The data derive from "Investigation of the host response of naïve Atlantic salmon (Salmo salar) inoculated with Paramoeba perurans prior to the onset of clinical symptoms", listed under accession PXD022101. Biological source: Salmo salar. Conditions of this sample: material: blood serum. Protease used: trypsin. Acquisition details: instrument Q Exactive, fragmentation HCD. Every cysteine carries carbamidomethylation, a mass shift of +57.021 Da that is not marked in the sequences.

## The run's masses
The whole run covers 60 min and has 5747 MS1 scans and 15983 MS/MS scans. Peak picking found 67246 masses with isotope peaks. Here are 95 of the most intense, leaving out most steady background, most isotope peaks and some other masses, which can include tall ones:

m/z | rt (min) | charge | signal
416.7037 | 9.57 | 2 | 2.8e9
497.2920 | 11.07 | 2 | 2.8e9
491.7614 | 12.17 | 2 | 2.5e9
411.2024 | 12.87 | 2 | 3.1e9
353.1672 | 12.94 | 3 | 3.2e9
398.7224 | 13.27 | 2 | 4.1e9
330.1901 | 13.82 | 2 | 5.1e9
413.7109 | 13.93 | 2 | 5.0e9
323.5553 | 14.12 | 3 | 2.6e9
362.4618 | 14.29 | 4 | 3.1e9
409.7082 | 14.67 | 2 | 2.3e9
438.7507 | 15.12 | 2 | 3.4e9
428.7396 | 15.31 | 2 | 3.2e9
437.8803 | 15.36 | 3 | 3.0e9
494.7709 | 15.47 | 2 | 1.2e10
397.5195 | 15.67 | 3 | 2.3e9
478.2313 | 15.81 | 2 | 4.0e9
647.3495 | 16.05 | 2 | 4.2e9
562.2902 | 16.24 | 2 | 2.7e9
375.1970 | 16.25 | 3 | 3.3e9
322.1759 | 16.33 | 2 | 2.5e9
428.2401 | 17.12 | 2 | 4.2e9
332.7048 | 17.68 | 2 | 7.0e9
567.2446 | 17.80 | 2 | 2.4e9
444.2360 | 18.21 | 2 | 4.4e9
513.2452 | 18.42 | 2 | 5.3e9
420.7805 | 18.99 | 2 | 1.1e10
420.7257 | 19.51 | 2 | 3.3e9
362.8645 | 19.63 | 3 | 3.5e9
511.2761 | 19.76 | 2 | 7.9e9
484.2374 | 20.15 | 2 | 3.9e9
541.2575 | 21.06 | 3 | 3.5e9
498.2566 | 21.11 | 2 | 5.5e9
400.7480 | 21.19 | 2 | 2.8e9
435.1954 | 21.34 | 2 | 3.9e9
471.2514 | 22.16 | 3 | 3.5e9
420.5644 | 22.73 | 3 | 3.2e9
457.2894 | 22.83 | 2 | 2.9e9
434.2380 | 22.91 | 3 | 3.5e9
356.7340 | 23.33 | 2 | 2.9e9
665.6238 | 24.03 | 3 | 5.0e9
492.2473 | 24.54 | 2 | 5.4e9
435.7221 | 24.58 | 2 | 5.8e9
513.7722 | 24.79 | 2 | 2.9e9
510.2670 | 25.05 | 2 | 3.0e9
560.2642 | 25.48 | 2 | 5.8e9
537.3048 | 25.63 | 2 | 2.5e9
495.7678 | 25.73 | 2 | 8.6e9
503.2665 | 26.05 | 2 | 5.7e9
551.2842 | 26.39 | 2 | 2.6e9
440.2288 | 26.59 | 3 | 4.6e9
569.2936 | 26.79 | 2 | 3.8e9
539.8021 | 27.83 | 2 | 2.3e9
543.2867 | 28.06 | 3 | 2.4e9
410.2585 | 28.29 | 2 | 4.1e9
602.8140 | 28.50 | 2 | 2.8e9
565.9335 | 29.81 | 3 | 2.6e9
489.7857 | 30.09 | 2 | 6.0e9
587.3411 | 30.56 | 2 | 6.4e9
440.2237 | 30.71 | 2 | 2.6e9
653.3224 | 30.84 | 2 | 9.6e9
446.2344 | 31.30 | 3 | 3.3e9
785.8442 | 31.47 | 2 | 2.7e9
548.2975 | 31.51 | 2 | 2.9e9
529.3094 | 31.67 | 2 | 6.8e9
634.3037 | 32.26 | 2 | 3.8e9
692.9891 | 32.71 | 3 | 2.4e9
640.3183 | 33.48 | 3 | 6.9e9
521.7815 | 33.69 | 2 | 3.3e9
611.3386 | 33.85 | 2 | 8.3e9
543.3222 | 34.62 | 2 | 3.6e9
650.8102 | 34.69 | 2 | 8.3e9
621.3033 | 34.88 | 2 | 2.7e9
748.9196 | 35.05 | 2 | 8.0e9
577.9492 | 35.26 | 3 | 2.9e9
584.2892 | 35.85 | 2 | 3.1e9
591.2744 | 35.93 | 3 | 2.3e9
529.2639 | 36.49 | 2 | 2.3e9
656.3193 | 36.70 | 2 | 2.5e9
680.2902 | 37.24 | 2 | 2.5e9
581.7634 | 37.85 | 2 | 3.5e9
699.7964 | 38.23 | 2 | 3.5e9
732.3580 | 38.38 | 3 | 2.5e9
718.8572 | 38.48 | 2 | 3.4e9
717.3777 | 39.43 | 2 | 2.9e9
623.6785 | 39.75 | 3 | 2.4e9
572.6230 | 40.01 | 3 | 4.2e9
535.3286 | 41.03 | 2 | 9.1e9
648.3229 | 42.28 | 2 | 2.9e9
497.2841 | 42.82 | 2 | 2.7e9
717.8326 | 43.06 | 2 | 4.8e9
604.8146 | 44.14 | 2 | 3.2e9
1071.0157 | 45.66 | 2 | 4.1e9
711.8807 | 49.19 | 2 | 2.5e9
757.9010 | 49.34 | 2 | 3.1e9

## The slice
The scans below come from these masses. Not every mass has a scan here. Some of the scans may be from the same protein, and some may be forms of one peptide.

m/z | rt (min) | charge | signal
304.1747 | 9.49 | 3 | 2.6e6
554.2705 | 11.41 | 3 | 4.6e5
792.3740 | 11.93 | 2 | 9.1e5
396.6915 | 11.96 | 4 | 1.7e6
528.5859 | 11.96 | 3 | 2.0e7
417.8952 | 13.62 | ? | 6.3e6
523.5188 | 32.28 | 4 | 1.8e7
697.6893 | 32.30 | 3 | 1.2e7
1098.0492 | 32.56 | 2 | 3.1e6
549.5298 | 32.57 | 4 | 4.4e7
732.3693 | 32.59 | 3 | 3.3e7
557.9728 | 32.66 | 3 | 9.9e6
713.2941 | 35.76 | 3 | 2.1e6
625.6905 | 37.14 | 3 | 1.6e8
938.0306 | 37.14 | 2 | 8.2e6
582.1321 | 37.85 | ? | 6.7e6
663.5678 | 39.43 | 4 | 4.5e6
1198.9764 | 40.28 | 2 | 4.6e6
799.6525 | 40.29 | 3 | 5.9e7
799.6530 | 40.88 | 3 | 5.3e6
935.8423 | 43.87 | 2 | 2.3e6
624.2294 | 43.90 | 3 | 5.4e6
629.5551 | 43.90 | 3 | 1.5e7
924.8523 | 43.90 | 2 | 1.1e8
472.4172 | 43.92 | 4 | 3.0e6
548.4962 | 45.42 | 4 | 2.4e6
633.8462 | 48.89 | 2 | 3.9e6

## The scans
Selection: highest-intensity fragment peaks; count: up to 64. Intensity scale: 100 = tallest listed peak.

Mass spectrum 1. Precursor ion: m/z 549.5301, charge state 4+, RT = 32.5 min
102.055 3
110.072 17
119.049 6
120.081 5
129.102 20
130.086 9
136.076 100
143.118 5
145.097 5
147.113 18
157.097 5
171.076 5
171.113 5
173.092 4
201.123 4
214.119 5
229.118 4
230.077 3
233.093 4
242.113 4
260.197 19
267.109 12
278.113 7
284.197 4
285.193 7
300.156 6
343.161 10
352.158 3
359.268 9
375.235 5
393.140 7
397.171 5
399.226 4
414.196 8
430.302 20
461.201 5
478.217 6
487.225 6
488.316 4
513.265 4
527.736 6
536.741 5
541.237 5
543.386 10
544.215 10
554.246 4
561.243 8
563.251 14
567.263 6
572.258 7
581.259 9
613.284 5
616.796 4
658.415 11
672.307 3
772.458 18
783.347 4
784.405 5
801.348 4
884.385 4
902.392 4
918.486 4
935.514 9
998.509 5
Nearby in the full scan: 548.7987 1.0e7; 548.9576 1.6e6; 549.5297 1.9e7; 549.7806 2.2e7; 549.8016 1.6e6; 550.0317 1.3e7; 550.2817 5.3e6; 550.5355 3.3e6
Assigned peaks: 102.055: Imm-E; 110.072: Imm-H; 129.102: y1-18; 130.086: y1-17; 136.076: Imm-Y; 143.118: int. AV-28; 145.097: int. TA-28; 147.113: y1; 171.113: int. AV; 173.092: int. TA; 201.123: int. DI-28; 229.118: int. DI; 230.077: int. ND; 260.197: y2; 267.109: b2; 278.113: int. NY; 284.197: int. IAV; 300.156: int. DIA; 343.161: int. NDI; 359.268: y3; 393.140: int. YND; 399.226: int. DIAV; 414.196: int. NDIA; 430.302: y4; 536.741: b9-18(2+); 543.386: y5; 544.215: b4; 572.258: b10-18(2+); 581.259: b10(2+); 658.415: y6; 672.307: b5; 772.458: y7; 783.347: b6-18; 801.348: b6; 884.385: b7-18; 902.392: b7; 918.486: y8-17; 935.514: y8
Leading candidate: HENYKETSTAVYNDIAVLK
How sure: very high
Source protein: trypsin (habp2, A0A1S3N3C0)

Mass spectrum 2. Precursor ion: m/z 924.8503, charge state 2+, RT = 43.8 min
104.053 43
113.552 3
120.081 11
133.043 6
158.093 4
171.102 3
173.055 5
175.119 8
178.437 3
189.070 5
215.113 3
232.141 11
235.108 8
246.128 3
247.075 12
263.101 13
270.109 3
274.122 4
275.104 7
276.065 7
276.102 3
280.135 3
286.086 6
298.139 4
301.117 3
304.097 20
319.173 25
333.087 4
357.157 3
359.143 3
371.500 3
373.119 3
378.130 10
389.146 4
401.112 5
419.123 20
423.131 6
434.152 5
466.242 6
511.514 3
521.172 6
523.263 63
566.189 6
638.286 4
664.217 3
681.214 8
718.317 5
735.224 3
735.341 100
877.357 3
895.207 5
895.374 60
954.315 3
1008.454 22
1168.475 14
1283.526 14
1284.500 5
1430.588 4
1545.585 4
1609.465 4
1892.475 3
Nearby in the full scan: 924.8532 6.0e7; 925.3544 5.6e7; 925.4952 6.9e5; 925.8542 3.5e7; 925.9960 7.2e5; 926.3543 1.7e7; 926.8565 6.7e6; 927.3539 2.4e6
Assigned peaks: 104.053: Imm-M; 120.081: Imm-F; 133.043: Imm-C(cam); 158.093: y1-17; 173.055: b2; 175.119: y1; 189.070: int. GM; 215.113: y2-17; 232.141: y2; 235.108: int. FS; 246.128: int. CL-28; 247.075: int. MD; 263.101: int. DF; 270.109: int. PDG; 274.122: int. CL; 276.065: int. DC; 276.102: a3; 286.086: b3-18; 304.097: b3; 319.173: y3; 373.119: int. CPD; 378.130: int. DFD; 389.146: int. DCL; 401.112: b4-18; 419.123: b4; 423.131: int. FDC; 434.152: int. CLC; 466.242: y4; 523.263: y5; 566.189: b5; 638.286: y6; 681.214: b6; 718.317: y7-17; 735.341: y7; 877.357: y8-18; 895.374: y8; 954.315: b8; 1008.454: y9; 1168.475: y10; 1283.526: y11; 1430.588: y12; 1545.585: y13
Leading candidate: DGMDFDCLCPDGFSGR
How sure: very high
Source protein: trypsin (habp2, A0A1S3N3C0)

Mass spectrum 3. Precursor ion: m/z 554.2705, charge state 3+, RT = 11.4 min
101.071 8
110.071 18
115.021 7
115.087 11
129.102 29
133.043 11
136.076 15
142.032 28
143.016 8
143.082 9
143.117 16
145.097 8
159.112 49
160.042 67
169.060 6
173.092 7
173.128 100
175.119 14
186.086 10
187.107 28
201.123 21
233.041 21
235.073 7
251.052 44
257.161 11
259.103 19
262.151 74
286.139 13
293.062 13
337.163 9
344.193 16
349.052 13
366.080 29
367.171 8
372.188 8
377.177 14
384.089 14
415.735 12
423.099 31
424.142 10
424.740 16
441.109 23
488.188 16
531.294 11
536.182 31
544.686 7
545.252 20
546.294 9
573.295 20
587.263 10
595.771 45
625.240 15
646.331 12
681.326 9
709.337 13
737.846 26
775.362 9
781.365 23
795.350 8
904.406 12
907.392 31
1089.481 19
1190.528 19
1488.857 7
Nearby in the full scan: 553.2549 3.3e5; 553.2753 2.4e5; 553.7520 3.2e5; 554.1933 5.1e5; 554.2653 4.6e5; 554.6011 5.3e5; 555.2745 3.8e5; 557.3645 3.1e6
Assigned peaks: 101.071: Imm-Q; 159.112: a2; 175.119: y1; 187.107: b2; 259.103: int. SGGG; 531.294: y4; 545.252: y9(2+); 587.263: y10-17(2+); 595.771: y10(2+); 646.331: y5; 709.337: y13(2+); 737.846: y14(2+); 775.362: y6; 781.365: y15(2+); 904.406: y7; 1089.481: y9; 1190.528: y10
Leading candidate: VSGGGITGQEEDKNNR
How sure: high
Source protein: Mucin-5AC isoform X1 (LOC106577588, A0A1S3N849)

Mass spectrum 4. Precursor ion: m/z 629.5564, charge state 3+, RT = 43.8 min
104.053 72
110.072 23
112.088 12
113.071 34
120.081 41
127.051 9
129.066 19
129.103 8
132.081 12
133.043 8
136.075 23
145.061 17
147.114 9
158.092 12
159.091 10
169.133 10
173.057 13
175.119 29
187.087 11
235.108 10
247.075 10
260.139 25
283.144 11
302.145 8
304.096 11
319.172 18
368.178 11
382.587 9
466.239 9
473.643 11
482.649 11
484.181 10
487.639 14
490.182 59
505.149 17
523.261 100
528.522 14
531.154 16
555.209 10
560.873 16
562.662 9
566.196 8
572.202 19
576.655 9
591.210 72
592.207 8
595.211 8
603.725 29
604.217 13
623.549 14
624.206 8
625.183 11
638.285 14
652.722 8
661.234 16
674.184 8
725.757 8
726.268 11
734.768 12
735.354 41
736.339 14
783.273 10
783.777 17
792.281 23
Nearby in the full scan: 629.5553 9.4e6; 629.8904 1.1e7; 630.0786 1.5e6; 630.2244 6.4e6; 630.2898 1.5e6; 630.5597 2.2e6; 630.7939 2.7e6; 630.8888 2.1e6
Against scan 2, the neutral mass is about 37.96 Da heavier. Shared peaks include that scan's b3, b5, y1, y3, y4, y5, y6 and y7.
Assigned peaks: 104.053: Imm-M; 112.088: Imm-R-17; 120.081: Imm-F; 133.043: Imm-C(cam); 145.061: a2; 158.092: y1-17; 173.057: b2; 175.119: y1; 235.108: int. FS; 247.075: int. MD; 302.145: y3-17; 304.096: b3; 319.172: y3; 368.178: y7(2+); 466.239: y4; 523.261: y5; 566.196: b5; 572.202: y14(3+); 591.210: y15(3+); 623.549: parent-18(3+); 638.285: y6; 652.722: y11-17(2+); 661.234: y11(2+); 725.757: y12-18(2+); 726.268: y12-17(2+); 734.768: y12(2+); 735.354: y7; 783.273: y13-18(2+); 783.777: y13-17(2+); 792.281: y13(2+)
Leading candidate: DGMDFDCLCPDGFSGR plus a potassium ion in place of a proton (+37.956 Da), site not determined
How sure: high
Source protein: trypsin (habp2, A0A1S3N3C0)

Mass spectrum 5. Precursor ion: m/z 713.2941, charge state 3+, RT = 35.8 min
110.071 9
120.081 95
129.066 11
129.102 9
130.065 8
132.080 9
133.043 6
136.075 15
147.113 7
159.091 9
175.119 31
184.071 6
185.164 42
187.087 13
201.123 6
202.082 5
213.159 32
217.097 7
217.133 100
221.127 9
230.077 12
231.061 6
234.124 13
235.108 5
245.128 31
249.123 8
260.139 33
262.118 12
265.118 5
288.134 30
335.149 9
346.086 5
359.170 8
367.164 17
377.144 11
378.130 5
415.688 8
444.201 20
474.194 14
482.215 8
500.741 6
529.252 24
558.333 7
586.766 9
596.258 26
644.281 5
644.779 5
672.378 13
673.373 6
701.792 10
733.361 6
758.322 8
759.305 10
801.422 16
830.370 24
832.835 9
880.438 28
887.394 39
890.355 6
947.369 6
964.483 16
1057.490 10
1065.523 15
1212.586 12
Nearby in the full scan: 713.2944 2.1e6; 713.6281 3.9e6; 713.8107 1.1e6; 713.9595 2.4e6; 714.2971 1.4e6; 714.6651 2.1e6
Assigned peaks: 110.071: Imm-H; 120.081: Imm-F; 133.043: Imm-C(cam); 175.119: y1; 202.082: int. ND-28; 217.133: a2; 230.077: int. ND; 231.061: int. DD; 234.124: int. FN-28; 245.128: b2; 262.118: int. FN; 335.149: y2; 346.086: int. DDD; 359.170: b3; 367.164: y5(2+); 377.144: int. FND; 378.130: int. DFD; 415.688: y6(2+); 444.201: y7(2+); 474.194: b4; 482.215: y3; 500.741: y8(2+); 529.252: y9(2+); 586.766: y10(2+); 596.258: y4; 644.281: y11(2+); 644.779: y11(2+) 13C; 701.792: y12(2+); 759.305: y13(2+); 830.370: y6; 832.835: y14(2+); 887.394: y7; 890.355: y15(2+); 947.369: y16(2+); 1057.490: y9
Leading candidate: PFNDFDDDDGLGPHNFCR
How sure: very high
Source protein: trypsin (habp2, A0A1S3N3C0)

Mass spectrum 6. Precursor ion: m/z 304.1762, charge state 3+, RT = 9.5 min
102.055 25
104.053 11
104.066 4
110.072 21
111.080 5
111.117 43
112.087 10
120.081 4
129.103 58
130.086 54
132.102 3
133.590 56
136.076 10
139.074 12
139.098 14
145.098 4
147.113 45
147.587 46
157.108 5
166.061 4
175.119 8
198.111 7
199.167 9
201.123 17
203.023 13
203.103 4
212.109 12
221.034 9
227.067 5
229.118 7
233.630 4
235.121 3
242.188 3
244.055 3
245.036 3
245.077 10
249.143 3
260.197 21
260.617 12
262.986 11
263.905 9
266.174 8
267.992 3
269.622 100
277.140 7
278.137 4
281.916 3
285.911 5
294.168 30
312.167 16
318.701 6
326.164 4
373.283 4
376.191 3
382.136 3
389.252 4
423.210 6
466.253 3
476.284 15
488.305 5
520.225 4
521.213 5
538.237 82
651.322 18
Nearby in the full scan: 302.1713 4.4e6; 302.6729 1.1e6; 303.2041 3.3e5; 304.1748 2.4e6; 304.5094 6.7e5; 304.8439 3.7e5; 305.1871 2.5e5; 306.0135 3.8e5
Assigned peaks: 102.055: Imm-E; 110.072: Imm-H; 112.087: Imm-R-17; 129.103: y1-18; 130.086: y1-17; 139.074: b2-17(2+); 147.113: y1; 147.587: b2(2+); 201.123: int. DI-28; 203.103: b3-18(2+); 212.109: b3(2+); 227.067: int. ED-18; 229.118: int. DI; 242.188: y2-18; 245.077: int. ED; 260.197: y2; 260.617: b4-18(2+); 266.174: a2; 269.622: b4(2+); 277.140: b2-17; 294.168: b2; 326.164: b5(2+); 373.283: y3; 382.136: int. HED; 423.210: b3; 488.305: y4; 520.225: b4-18; 521.213: b4-17; 538.237: b4; 651.322: b5
Leading candidate: RHEDILK
How sure: very high
Source protein: trypsin (habp2, A0A1S3N3C0)

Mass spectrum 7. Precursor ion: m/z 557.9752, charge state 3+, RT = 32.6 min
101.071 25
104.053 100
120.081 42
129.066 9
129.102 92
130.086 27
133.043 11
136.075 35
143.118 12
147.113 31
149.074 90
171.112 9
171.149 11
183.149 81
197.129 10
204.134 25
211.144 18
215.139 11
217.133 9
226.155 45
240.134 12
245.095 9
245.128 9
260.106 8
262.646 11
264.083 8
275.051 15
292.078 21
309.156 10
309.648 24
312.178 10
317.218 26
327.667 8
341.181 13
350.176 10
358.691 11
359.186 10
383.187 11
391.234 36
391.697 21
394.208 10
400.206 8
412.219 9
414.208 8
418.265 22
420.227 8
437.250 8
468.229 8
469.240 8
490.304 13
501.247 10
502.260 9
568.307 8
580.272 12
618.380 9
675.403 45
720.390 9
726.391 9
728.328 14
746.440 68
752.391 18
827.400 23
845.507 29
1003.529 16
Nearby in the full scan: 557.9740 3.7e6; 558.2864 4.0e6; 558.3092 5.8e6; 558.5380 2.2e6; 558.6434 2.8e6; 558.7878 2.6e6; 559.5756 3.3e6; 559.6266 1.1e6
Assigned peaks: 101.071: Imm-Q; 104.053: Imm-M; 129.102: y1-18; 130.086: y1-17; 147.113: y1; 204.134: y2; 226.155: b2; 317.218: y3; 341.181: b3; 414.208: b7(2+); 418.265: y4; 469.240: b4; 618.380: y6; 675.403: y7; 746.440: y8; 827.400: b7; 845.507: y9
Leading candidate: PKDQMQVVAGSLTLGK
How sure: very high
Source protein: trypsin (habp2, A0A1S3N3C0)

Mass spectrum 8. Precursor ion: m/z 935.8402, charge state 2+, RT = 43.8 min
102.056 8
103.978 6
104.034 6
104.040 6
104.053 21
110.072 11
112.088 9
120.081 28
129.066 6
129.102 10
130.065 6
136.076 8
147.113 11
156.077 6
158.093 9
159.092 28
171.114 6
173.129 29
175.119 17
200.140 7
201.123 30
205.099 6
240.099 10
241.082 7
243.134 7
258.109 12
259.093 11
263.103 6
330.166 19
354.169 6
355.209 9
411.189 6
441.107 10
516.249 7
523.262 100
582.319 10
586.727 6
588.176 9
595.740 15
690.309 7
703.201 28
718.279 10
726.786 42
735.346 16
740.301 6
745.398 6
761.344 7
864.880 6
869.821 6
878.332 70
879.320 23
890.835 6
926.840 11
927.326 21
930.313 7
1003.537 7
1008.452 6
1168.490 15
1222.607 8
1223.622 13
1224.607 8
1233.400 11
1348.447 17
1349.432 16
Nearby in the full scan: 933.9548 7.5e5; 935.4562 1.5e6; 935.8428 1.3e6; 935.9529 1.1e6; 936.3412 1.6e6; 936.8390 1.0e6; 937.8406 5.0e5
Relative to scan 2, the neutral mass is about 21.98 Da heavier. Recurring here: that scan's y1, y5, y7, y9 and y10. Moved by the same mass: scan 2's b4 to 441.107, b5 to 588.176, b6 to 703.201.
Assigned peaks: 104.053: Imm-M; 112.088: Imm-R-17; 120.081: Imm-F; 158.093: y1-17; 175.119: y1; 205.099: int. GF; 263.103: int. DF; 441.107: b4; 523.262: y5; 588.176: b5; 703.201: b6; 735.346: y7; 926.840: parent-18(2+); 927.326: parent-17(2+); 1008.452: y9; 1168.490: y10; 1233.400: b10
Leading candidate: DGMDFDCLCPDGFSGR plus a sodium ion in place of a proton (+21.982 Da), site not determined
How sure: high
Source protein: trypsin (habp2, A0A1S3N3C0)

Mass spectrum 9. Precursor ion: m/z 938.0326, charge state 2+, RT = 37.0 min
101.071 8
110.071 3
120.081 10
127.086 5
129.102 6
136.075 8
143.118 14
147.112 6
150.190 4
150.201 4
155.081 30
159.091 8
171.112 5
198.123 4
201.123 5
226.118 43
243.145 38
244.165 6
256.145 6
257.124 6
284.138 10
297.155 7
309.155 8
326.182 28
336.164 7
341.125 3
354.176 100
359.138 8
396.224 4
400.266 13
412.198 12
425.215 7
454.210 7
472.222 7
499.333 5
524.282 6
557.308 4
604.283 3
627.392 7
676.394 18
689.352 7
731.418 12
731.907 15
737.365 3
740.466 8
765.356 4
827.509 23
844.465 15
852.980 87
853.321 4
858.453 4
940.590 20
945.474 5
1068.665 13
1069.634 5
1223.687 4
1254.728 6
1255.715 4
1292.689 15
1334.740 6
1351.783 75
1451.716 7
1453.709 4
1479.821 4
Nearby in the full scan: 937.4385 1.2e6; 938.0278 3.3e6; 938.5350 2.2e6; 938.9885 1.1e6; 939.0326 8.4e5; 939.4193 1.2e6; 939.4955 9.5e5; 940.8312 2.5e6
Assigned peaks: 101.071: Imm-Q; 127.086: int. PG-28; 129.102: y1-18; 143.118: a2; 147.112: y1; 155.081: int. PG; 159.091: Imm-W; 171.112: b2; 198.123: int. QP-28; 201.123: int. LS; 226.118: int. QP; 244.165: y2; 256.145: int. PW-28; 257.124: int. GAQ; 284.138: int. PW; 297.155: int. AQP; 354.176: int. PGAQ; 396.224: b5; 400.266: y3; 412.198: int. QPW; 499.333: y4; 524.282: b6; 627.392: y5; 676.394: y11(2+); 731.418: y12-18(2+); 731.907: y12-17(2+); 827.509: y7; 844.465: y15-17(2+); 852.980: y15(2+); 940.590: y8; 1254.728: y10; 1351.783: y11
Leading candidate: AVPGAQPWQLSLQVRPK
How sure: very high
Source protein: trypsin (habp2, A0A1S3N3C0)

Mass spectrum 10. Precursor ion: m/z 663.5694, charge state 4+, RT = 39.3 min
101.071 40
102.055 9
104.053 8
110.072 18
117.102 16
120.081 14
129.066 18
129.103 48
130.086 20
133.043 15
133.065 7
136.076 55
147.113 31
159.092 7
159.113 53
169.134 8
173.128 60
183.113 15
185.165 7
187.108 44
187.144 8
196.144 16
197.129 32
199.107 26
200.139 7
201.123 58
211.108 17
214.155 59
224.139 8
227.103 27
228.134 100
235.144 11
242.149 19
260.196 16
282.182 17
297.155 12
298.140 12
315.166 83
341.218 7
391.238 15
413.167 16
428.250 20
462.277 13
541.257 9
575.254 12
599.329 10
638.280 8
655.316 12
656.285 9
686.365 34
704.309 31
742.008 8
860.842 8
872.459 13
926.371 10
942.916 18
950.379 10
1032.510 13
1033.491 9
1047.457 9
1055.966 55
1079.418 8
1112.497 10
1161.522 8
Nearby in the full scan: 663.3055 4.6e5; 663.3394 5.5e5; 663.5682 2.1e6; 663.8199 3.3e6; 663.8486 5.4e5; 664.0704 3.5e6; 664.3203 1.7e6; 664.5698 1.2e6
Assigned peaks: 101.071: Imm-Q; 102.055: Imm-E; 104.053: Imm-M; 110.072: Imm-H; 129.103: y1-18; 130.086: y1-17; 133.043: Imm-C(cam); 136.076: Imm-Y; 147.113: y1; 159.113: int. SV-28; 173.128: a2; 183.113: b2-18; 187.108: int. SV; 199.107: int. PE-28; 200.139: int. VQ-28; 201.123: b2; 214.155: int. QI-28; 227.103: int. PE; 228.134: int. VQ; 242.149: int. QI; 260.196: y2; 282.182: b3-18; 297.155: int. SVQ-18; 298.140: int. PEA; 315.166: int. SVQ; 341.218: int. VQI; 391.238: y3; 413.167: int. PEAD; 428.250: b4; 462.277: y4; 541.257: int. PEADK; 599.329: y5; 656.285: int. PEADKD; 686.365: y6; 704.309: y18(3+); 742.008: y19(3+); 872.459: y8; 942.916: y16(2+); 1047.457: y18-17(2+); 1055.966: y18(2+); 1112.497: y19(2+)
Leading candidate: ISVQIPEADKDMYECSVSHAMLK
How sure: very high
Source protein: MHC class I antigen (Sasa-ZBA, D0UGE1)

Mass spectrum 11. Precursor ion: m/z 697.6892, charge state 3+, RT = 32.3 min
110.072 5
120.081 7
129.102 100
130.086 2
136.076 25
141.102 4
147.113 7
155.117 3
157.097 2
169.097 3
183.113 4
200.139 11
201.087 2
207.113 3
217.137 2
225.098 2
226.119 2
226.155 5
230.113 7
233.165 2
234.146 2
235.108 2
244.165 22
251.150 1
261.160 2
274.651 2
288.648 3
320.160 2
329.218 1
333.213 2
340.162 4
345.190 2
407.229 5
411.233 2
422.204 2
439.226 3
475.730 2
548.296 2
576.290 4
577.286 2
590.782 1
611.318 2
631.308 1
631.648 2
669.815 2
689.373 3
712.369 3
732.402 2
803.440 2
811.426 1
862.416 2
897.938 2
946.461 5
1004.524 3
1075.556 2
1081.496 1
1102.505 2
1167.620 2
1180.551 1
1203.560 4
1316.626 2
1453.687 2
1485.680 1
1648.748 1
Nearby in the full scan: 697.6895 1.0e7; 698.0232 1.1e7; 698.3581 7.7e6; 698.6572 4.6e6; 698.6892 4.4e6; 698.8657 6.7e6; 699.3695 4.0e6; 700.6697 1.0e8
Assigned peaks: 110.072: Imm-H; 120.081: Imm-F; 129.102: y1-18; 130.086: y1-17; 136.076: Imm-Y; 147.113: y1; 183.113: b2-17; 200.139: b2; 226.119: int. PAG; 226.155: y2-18; 244.165: y2; 340.162: int. PAGN; 407.229: y3; 439.226: int. PAGNV; 576.290: int. PAGNVH; 611.318: y5; 631.308: y17(3+); 631.648: y17(3+) 13C; 712.369: y6; 811.426: y7; 862.416: y15(2+); 897.938: y16(2+); 946.461: y17(2+); 1102.505: y9; 1203.560: y10; 1316.626: y11; 1453.687: y12
Leading candidate: AKPAGNVHLTCMVTGFYPK
How sure: very high
Source protein: MHC class I antigen (Sasa-ZBA, D0UGE1)
Likely co-fragmented peptide: GVYANDELSIVSK/2 at m/z 697.86, with 157.097: b2; 234.146: y2; 320.160: b3; 333.213: y3; 1004.524: y9; 1075.556: y10

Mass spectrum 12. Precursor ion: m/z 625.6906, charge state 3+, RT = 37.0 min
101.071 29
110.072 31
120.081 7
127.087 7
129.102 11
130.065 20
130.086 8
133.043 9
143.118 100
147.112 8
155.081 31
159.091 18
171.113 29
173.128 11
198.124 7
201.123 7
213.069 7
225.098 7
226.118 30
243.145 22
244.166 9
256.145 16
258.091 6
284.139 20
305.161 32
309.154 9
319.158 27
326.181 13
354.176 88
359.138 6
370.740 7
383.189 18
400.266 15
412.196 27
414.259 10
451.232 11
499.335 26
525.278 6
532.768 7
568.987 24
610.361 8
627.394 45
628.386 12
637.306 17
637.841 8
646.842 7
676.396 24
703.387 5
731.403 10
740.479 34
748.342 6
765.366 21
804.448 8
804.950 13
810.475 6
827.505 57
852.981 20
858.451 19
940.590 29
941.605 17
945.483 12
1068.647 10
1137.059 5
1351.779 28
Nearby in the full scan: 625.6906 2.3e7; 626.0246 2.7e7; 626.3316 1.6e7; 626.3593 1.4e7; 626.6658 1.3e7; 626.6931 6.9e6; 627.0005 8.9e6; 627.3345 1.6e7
The same neutral mass as scan 9, at another charge and at about the same time. Shared peaks include scan 9's y3, y4, y5, y7, y8, y11, y11(2+) and y15(2+).
Assigned peaks: 101.071: Imm-Q; 127.087: int. PG-28; 129.102: y1-18; 130.086: y1-17; 143.118: a2; 147.112: y1; 155.081: int. PG; 159.091: Imm-W; 171.113: b2; 173.128: int. LS-28; 198.124: int. QP-28; 201.123: int. LS; 226.118: int. QP; 244.166: y2; 256.145: int. PW-28; 284.139: int. PW; 354.176: int. PGAQ; 370.740: y6(2+); 400.266: y3; 412.196: int. QPW; 414.259: y7(2+); 451.232: int. PGAQP; 499.335: y4; 525.278: int. PWQL; 568.987: y15(3+); 610.361: y5-17; 627.394: y5; 637.306: int. PGAQPW; 676.396: y11(2+); 740.479: y6; 804.448: y14(2+); 804.950: y14(2+) 13C; 810.475: y7-17; 827.505: y7; 852.981: y15(2+); 940.590: y8; 1068.647: y9; 1351.779: y11
Leading candidate: AVPGAQPWQLSLQVRPK
How sure: very high
Source protein: trypsin (habp2, A0A1S3N3C0)

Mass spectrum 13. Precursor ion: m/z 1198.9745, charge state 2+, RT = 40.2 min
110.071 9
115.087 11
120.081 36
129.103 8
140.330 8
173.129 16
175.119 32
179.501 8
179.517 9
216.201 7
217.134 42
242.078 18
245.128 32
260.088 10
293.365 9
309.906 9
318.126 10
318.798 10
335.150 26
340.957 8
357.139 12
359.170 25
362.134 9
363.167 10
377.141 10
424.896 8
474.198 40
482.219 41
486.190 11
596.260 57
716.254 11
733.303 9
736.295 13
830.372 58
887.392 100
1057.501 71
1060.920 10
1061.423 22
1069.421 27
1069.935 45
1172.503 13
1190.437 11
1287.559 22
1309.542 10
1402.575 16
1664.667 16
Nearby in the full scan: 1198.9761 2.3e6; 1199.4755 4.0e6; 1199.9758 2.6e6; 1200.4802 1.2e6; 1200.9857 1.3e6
Relative to scan 5, this peptide measures about 259.07 Da heavier. The peaks in common include that scan's y1, y2, y3, y4, y6, y7 and y9.
Assigned peaks: 110.071: Imm-H; 120.081: Imm-F; 175.119: y1; 217.134: int. PF-28; 242.078: b3-18; 245.128: int. PF; 260.088: b3; 318.126: y2-17; 335.150: y2; 357.139: b4; 359.170: int. PFN; 474.198: int. DPFN; 482.219: y3; 596.260: y4; 716.254: b7-17; 736.295: int. PFNDFD; 830.372: y6; 887.392: y7; 1057.501: y9; 1060.920: y18-17(2+); 1061.423: y18-17(2+) 13C; 1287.559: y11; 1402.575: y12
Leading candidate: GSDPFNDFDDDDGLGPHNFCR
How sure: very high
Source protein: trypsin (habp2, A0A1S3N3C0)

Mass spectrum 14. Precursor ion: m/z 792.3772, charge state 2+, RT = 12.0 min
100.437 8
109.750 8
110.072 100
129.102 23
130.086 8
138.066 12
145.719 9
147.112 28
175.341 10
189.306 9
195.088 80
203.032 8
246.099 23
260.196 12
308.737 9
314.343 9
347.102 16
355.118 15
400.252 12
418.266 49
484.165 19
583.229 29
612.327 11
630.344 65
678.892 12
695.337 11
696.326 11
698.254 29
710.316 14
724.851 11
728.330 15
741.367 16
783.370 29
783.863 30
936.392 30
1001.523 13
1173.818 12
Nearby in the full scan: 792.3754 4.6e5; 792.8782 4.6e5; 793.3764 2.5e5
Assigned peaks: 110.072: Imm-H; 129.102: y1-18; 130.086: y1-17; 147.112: y1; 195.088: b2; 260.196: y2; 347.102: int. GCE; 355.118: b3; 400.252: y4-18; 418.266: y4; 484.165: b4; 583.229: b5; 630.344: y6; 695.337: y12(2+); 698.254: b6; 710.316: b13-18(2+); 783.370: parent-18(2+); 783.863: parent-17(2+); 936.392: b8-18; 1001.523: y9
Leading candidate: HGCEVDKQPDGTLK
How sure: very high
Source protein: MHC class I antigen (Sasa-ZBA, D0UGE1)

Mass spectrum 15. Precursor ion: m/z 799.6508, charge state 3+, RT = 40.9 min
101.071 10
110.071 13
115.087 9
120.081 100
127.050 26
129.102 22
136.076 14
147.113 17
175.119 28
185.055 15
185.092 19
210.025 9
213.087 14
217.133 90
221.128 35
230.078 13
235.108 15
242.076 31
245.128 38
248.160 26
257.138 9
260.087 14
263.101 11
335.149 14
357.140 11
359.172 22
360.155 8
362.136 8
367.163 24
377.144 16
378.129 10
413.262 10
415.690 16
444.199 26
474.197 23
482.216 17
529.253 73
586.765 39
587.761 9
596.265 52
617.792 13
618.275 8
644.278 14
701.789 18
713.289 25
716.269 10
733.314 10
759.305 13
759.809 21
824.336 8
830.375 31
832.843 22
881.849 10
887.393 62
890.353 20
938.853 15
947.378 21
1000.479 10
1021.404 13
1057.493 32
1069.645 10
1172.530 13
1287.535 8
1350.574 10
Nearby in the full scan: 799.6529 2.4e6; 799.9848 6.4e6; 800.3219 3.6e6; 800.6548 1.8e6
The same neutral mass as scan 13, at another charge. Shared peaks include that scan's b4, y1, y2, y3, y4, y6, y7 and y9.
Assigned peaks: 110.071: Imm-H; 120.081: Imm-F; 127.050: b2-18; 175.119: y1; 185.092: int. DP-28; 213.087: int. DP; 217.133: int. PF-28; 230.078: int. ND; 235.108: int. DF-28; 242.076: b3-18; 245.128: int. PF; 260.087: b3; 263.101: int. DF; 335.149: y2; 357.140: b4; 359.172: int. PFN; 360.155: int. DPF; 367.163: y5(2+); 377.144: int. FND; 378.129: int. DFD; 415.690: y6(2+); 444.199: y7(2+); 474.197: int. DPFN; 482.216: y3; 529.253: y9(2+); 586.765: y10(2+); 596.265: y4; 644.278: y11(2+); 701.789: y12(2+); 713.289: y18(3+); 733.314: y5; 759.305: y13(2+); 759.809: y13(2+) 13C; 824.336: y14-17(2+); 830.375: y6; 832.843: y14(2+); 881.849: y15-17(2+); 887.393: y7; 890.353: y15(2+); 938.853: y16-17(2+); 947.378: y16(2+); 1000.479: y8; 1057.493: y9; 1172.530: y10
Leading candidate: GSDPFNDFDDDDGLGPHNFCR
How sure: very high
Source protein: trypsin (habp2, A0A1S3N3C0)

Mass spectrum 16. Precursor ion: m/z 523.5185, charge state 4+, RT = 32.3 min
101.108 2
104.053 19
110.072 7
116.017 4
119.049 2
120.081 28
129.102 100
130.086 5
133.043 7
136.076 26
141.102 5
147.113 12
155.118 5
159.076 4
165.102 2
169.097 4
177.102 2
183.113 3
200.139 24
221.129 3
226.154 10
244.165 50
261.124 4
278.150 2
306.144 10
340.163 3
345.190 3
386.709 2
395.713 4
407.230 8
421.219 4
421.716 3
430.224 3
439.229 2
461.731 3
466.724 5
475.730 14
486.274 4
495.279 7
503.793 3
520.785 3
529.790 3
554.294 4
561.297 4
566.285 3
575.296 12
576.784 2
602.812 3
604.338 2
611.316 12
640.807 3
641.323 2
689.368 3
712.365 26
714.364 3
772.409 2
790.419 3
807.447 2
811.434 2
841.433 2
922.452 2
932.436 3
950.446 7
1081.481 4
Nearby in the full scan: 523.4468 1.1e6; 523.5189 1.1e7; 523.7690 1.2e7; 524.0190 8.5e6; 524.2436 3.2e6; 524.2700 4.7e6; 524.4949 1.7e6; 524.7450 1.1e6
Same neutral mass as scan 11, in a different charge state and at about the same time. Shared peaks include scan 11's b2, y1, y2, y3, y5, y6 and y7.
Assigned peaks: 101.108: Imm-K; 104.053: Imm-M; 110.072: Imm-H; 120.081: Imm-F; 129.102: y1-18; 130.086: y1-17; 133.043: Imm-C(cam); 136.076: Imm-Y; 141.102: int. PA-28; 147.113: y1; 159.076: int. TG; 169.097: int. PA; 183.113: b2-17; 200.139: b2; 226.154: y2-18; 244.165: y2; 261.124: int. YP; 306.144: int. TGF; 340.163: int. PAGN; 407.230: y3; 439.229: int. PAGNV; 486.274: b10-18(2+); 495.279: b10(2+); 554.294: y4; 566.285: b11-18(2+); 575.296: b11(2+); 611.316: y5; 640.807: b12(2+); 712.365: y6; 811.434: y7
Leading candidate: AKPAGNVHLTCMVTGFYPK
How sure: very high
Source protein: MHC class I antigen (Sasa-ZBA, D0UGE1)

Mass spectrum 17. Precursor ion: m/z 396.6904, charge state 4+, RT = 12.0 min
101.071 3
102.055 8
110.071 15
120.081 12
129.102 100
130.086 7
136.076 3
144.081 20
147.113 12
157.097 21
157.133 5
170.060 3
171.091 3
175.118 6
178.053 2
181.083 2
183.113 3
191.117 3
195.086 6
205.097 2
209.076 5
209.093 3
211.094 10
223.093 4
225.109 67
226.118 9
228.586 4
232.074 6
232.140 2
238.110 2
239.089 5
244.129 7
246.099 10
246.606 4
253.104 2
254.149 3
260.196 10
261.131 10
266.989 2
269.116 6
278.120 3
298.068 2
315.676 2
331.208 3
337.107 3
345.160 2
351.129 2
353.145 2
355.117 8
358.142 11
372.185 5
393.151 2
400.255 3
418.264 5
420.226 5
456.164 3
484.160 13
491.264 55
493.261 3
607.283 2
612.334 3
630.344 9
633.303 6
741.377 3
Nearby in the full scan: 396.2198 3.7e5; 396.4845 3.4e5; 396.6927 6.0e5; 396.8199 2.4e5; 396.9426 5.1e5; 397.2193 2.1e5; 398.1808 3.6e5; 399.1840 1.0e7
Same neutral mass as scan 14, in a different charge state and at about the same time. Shared peaks include scan 14's b2, b3, b4, y1, y2, y4 and y6.
Assigned peaks: 101.071: Imm-Q; 102.055: Imm-E; 110.071: Imm-H; 129.102: y1-18; 130.086: y1-17; 147.113: y1; 195.086: b2; 260.196: y2; 315.676: y6(2+); 337.107: b3-18; 355.117: b3; 400.255: y4-18; 418.264: y4; 456.164: a4; 484.160: b4; 612.334: y6-18; 630.344: y6; 741.377: y7-17
Leading candidate: HGCEVDKQPDGTLK
How sure: very high
Source protein: MHC class I antigen (Sasa-ZBA, D0UGE1)

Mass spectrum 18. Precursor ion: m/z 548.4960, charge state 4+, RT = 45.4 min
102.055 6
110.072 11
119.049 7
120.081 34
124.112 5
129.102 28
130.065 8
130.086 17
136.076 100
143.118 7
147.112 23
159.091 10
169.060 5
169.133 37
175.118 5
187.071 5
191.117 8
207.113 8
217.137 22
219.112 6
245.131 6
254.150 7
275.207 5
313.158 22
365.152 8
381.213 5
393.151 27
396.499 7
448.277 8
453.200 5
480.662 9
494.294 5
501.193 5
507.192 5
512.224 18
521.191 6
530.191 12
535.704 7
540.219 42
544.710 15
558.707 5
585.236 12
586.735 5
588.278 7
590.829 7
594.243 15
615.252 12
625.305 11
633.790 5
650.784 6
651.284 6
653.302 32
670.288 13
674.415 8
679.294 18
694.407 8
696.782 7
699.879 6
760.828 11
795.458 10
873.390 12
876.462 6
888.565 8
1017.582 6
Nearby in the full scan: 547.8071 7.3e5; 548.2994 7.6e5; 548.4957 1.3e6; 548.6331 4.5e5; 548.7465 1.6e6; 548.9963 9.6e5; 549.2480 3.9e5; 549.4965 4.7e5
Assigned peaks: 102.055: a1; 110.072: Imm-H; 120.081: Imm-F; 129.102: y1-18; 130.086: y1-17; 136.076: Imm-Y; 147.112: y1; 159.091: Imm-W; 169.060: b2-18; 187.071: b2; 393.151: b4-18; 501.193: y8(2+); 535.704: y9-18(2+); 540.219: b5-18; 544.710: y9(2+); 585.236: y10-18(2+); 588.278: y5-17; 594.243: y10(2+); 650.784: y11(2+); 651.284: y11(2+) 13C; 653.302: b6-18; 670.288: y12-18(2+); 679.294: y12(2+); 760.828: y13(2+); 873.390: b8-18
Leading candidate: EGSHFIYGIVSWGDQCGLK plus a potassium ion in place of a proton (+37.956 Da), site not determined
How sure: low
Source protein: trypsin (habp2, A0A1S3N3C0), if the peptide is right

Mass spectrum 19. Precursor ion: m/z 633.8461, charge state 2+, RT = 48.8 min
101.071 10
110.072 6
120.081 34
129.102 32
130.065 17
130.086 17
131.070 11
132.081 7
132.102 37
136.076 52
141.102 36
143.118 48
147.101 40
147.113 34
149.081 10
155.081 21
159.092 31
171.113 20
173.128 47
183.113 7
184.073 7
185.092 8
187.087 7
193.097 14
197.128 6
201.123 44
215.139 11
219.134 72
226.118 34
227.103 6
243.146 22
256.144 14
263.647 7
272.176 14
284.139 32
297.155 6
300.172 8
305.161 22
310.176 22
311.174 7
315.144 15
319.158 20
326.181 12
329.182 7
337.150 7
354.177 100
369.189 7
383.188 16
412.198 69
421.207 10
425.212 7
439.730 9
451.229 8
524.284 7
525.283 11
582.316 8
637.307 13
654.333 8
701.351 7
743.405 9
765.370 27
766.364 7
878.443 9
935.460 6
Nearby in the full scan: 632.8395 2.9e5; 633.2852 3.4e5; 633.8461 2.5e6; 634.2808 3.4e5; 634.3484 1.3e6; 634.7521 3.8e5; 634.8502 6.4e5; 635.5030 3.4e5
Relative to scan 12, this peptide measures about 608.37 Da lighter. Recurring here: that scan's b2. Moved by the same mass: scan 12's y6 to 132.102 (y1 here), y7 to 219.134 (y2 here), y11 to 743.405 (y6 here).
Assigned peaks: 101.071: Imm-Q; 132.102: y1; 143.118: a2; 159.092: Imm-W; 171.113: b2; 201.123: y2-18; 219.134: y2; 226.118: int. PGA; 297.155: int. AQP; 329.182: int. QLS; 354.177: int. PGAQ; 412.198: int. QPW; 451.229: int. PGAQP; 524.284: b6; 525.283: int. PWQL; 637.307: int. PGAQPW; 743.405: y6; 935.460: b9
Leading candidate: AVPGAQPWQLSL
How sure: moderate
Source protein: trypsin (habp2, A0A1S3N3C0), if the peptide is right

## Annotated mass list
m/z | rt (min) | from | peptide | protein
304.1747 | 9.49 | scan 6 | RHEDILK | habp2
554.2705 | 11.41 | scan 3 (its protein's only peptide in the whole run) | VSGGGITGQEEDKNNR | Mucin-5AC isoform X1 (A0A1S3N849) (rests on one peptide)
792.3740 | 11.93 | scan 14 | HGCEVDKQPDGTLK | Sasa-ZBA
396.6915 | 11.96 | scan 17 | HGCEVDKQPDGTLK | Sasa-ZBA
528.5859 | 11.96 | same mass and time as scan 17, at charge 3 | HGCEVDKQPDGTLK | Sasa-ZBA
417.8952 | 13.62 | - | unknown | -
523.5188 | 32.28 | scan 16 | AKPAGNVHLTCMVTGFYPK | Sasa-ZBA
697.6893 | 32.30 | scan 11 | AKPAGNVHLTCMVTGFYPK | Sasa-ZBA
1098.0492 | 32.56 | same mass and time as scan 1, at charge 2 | HENYKETSTAVYNDIAVLK | habp2
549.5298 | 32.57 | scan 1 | HENYKETSTAVYNDIAVLK | habp2
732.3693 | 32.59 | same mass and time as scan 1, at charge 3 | HENYKETSTAVYNDIAVLK | habp2
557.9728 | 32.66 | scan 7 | PKDQMQVVAGSLTLGK | habp2
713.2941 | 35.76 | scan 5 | PFNDFDDDDGLGPHNFCR | habp2
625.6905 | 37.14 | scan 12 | AVPGAQPWQLSLQVRPK | habp2
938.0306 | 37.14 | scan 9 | AVPGAQPWQLSLQVRPK | habp2
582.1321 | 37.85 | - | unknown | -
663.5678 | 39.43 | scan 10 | ISVQIPEADKDMYECSVSHAMLK | Sasa-ZBA
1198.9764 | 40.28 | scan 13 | GSDPFNDFDDDDGLGPHNFCR | habp2
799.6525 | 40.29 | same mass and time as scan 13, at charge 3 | GSDPFNDFDDDDGLGPHNFCR | habp2
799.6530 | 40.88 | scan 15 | GSDPFNDFDDDDGLGPHNFCR | habp2
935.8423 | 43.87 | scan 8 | DGMDFDCLCPDGFSGR + a sodium ion in place of a proton (+21.982 Da) (site open) | habp2
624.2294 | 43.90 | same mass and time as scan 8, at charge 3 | DGMDFDCLCPDGFSGR plus a sodium ion in place of a proton (+21.982 Da), site not determined | habp2
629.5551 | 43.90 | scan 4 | DGMDFDCLCPDGFSGR plus a potassium ion in place of a proton (+37.956 Da), site not determined | habp2
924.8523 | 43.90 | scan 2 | DGMDFDCLCPDGFSGR | habp2
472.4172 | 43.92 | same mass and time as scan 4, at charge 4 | DGMDFDCLCPDGFSGR with a potassium ion in place of a proton (+37.956 Da) (unlocalised) | habp2
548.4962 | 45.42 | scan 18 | EGSHFIYGIVSWGDQCGLK and a potassium ion in place of a proton (+37.956 Da), position not fixed by the fragments (only a guess) | habp2, if the peptide is right
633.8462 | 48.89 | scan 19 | AVPGAQPWQLSL (uncertain) | habp2, if the peptide is right

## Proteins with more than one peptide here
- Scans 1, 2, 4, 5, 6, 7, 8, 9, 12, 13 and 15: 7 peptides of trypsin (habp2, A0A1S3N3C0). These scans cover residues 46-52, 174-189, 233-253, 386-402, 431-446 and 462-480 of its 623 residues. Scans 18 and 19 may belong here too.
- Scans 10, 11, 14, 16 and 17: 3 peptides of MHC class I antigen (Sasa-ZBA, D0UGE1). These scans cover residues 121-134, 222-240 and 276-298 of its 346 residues.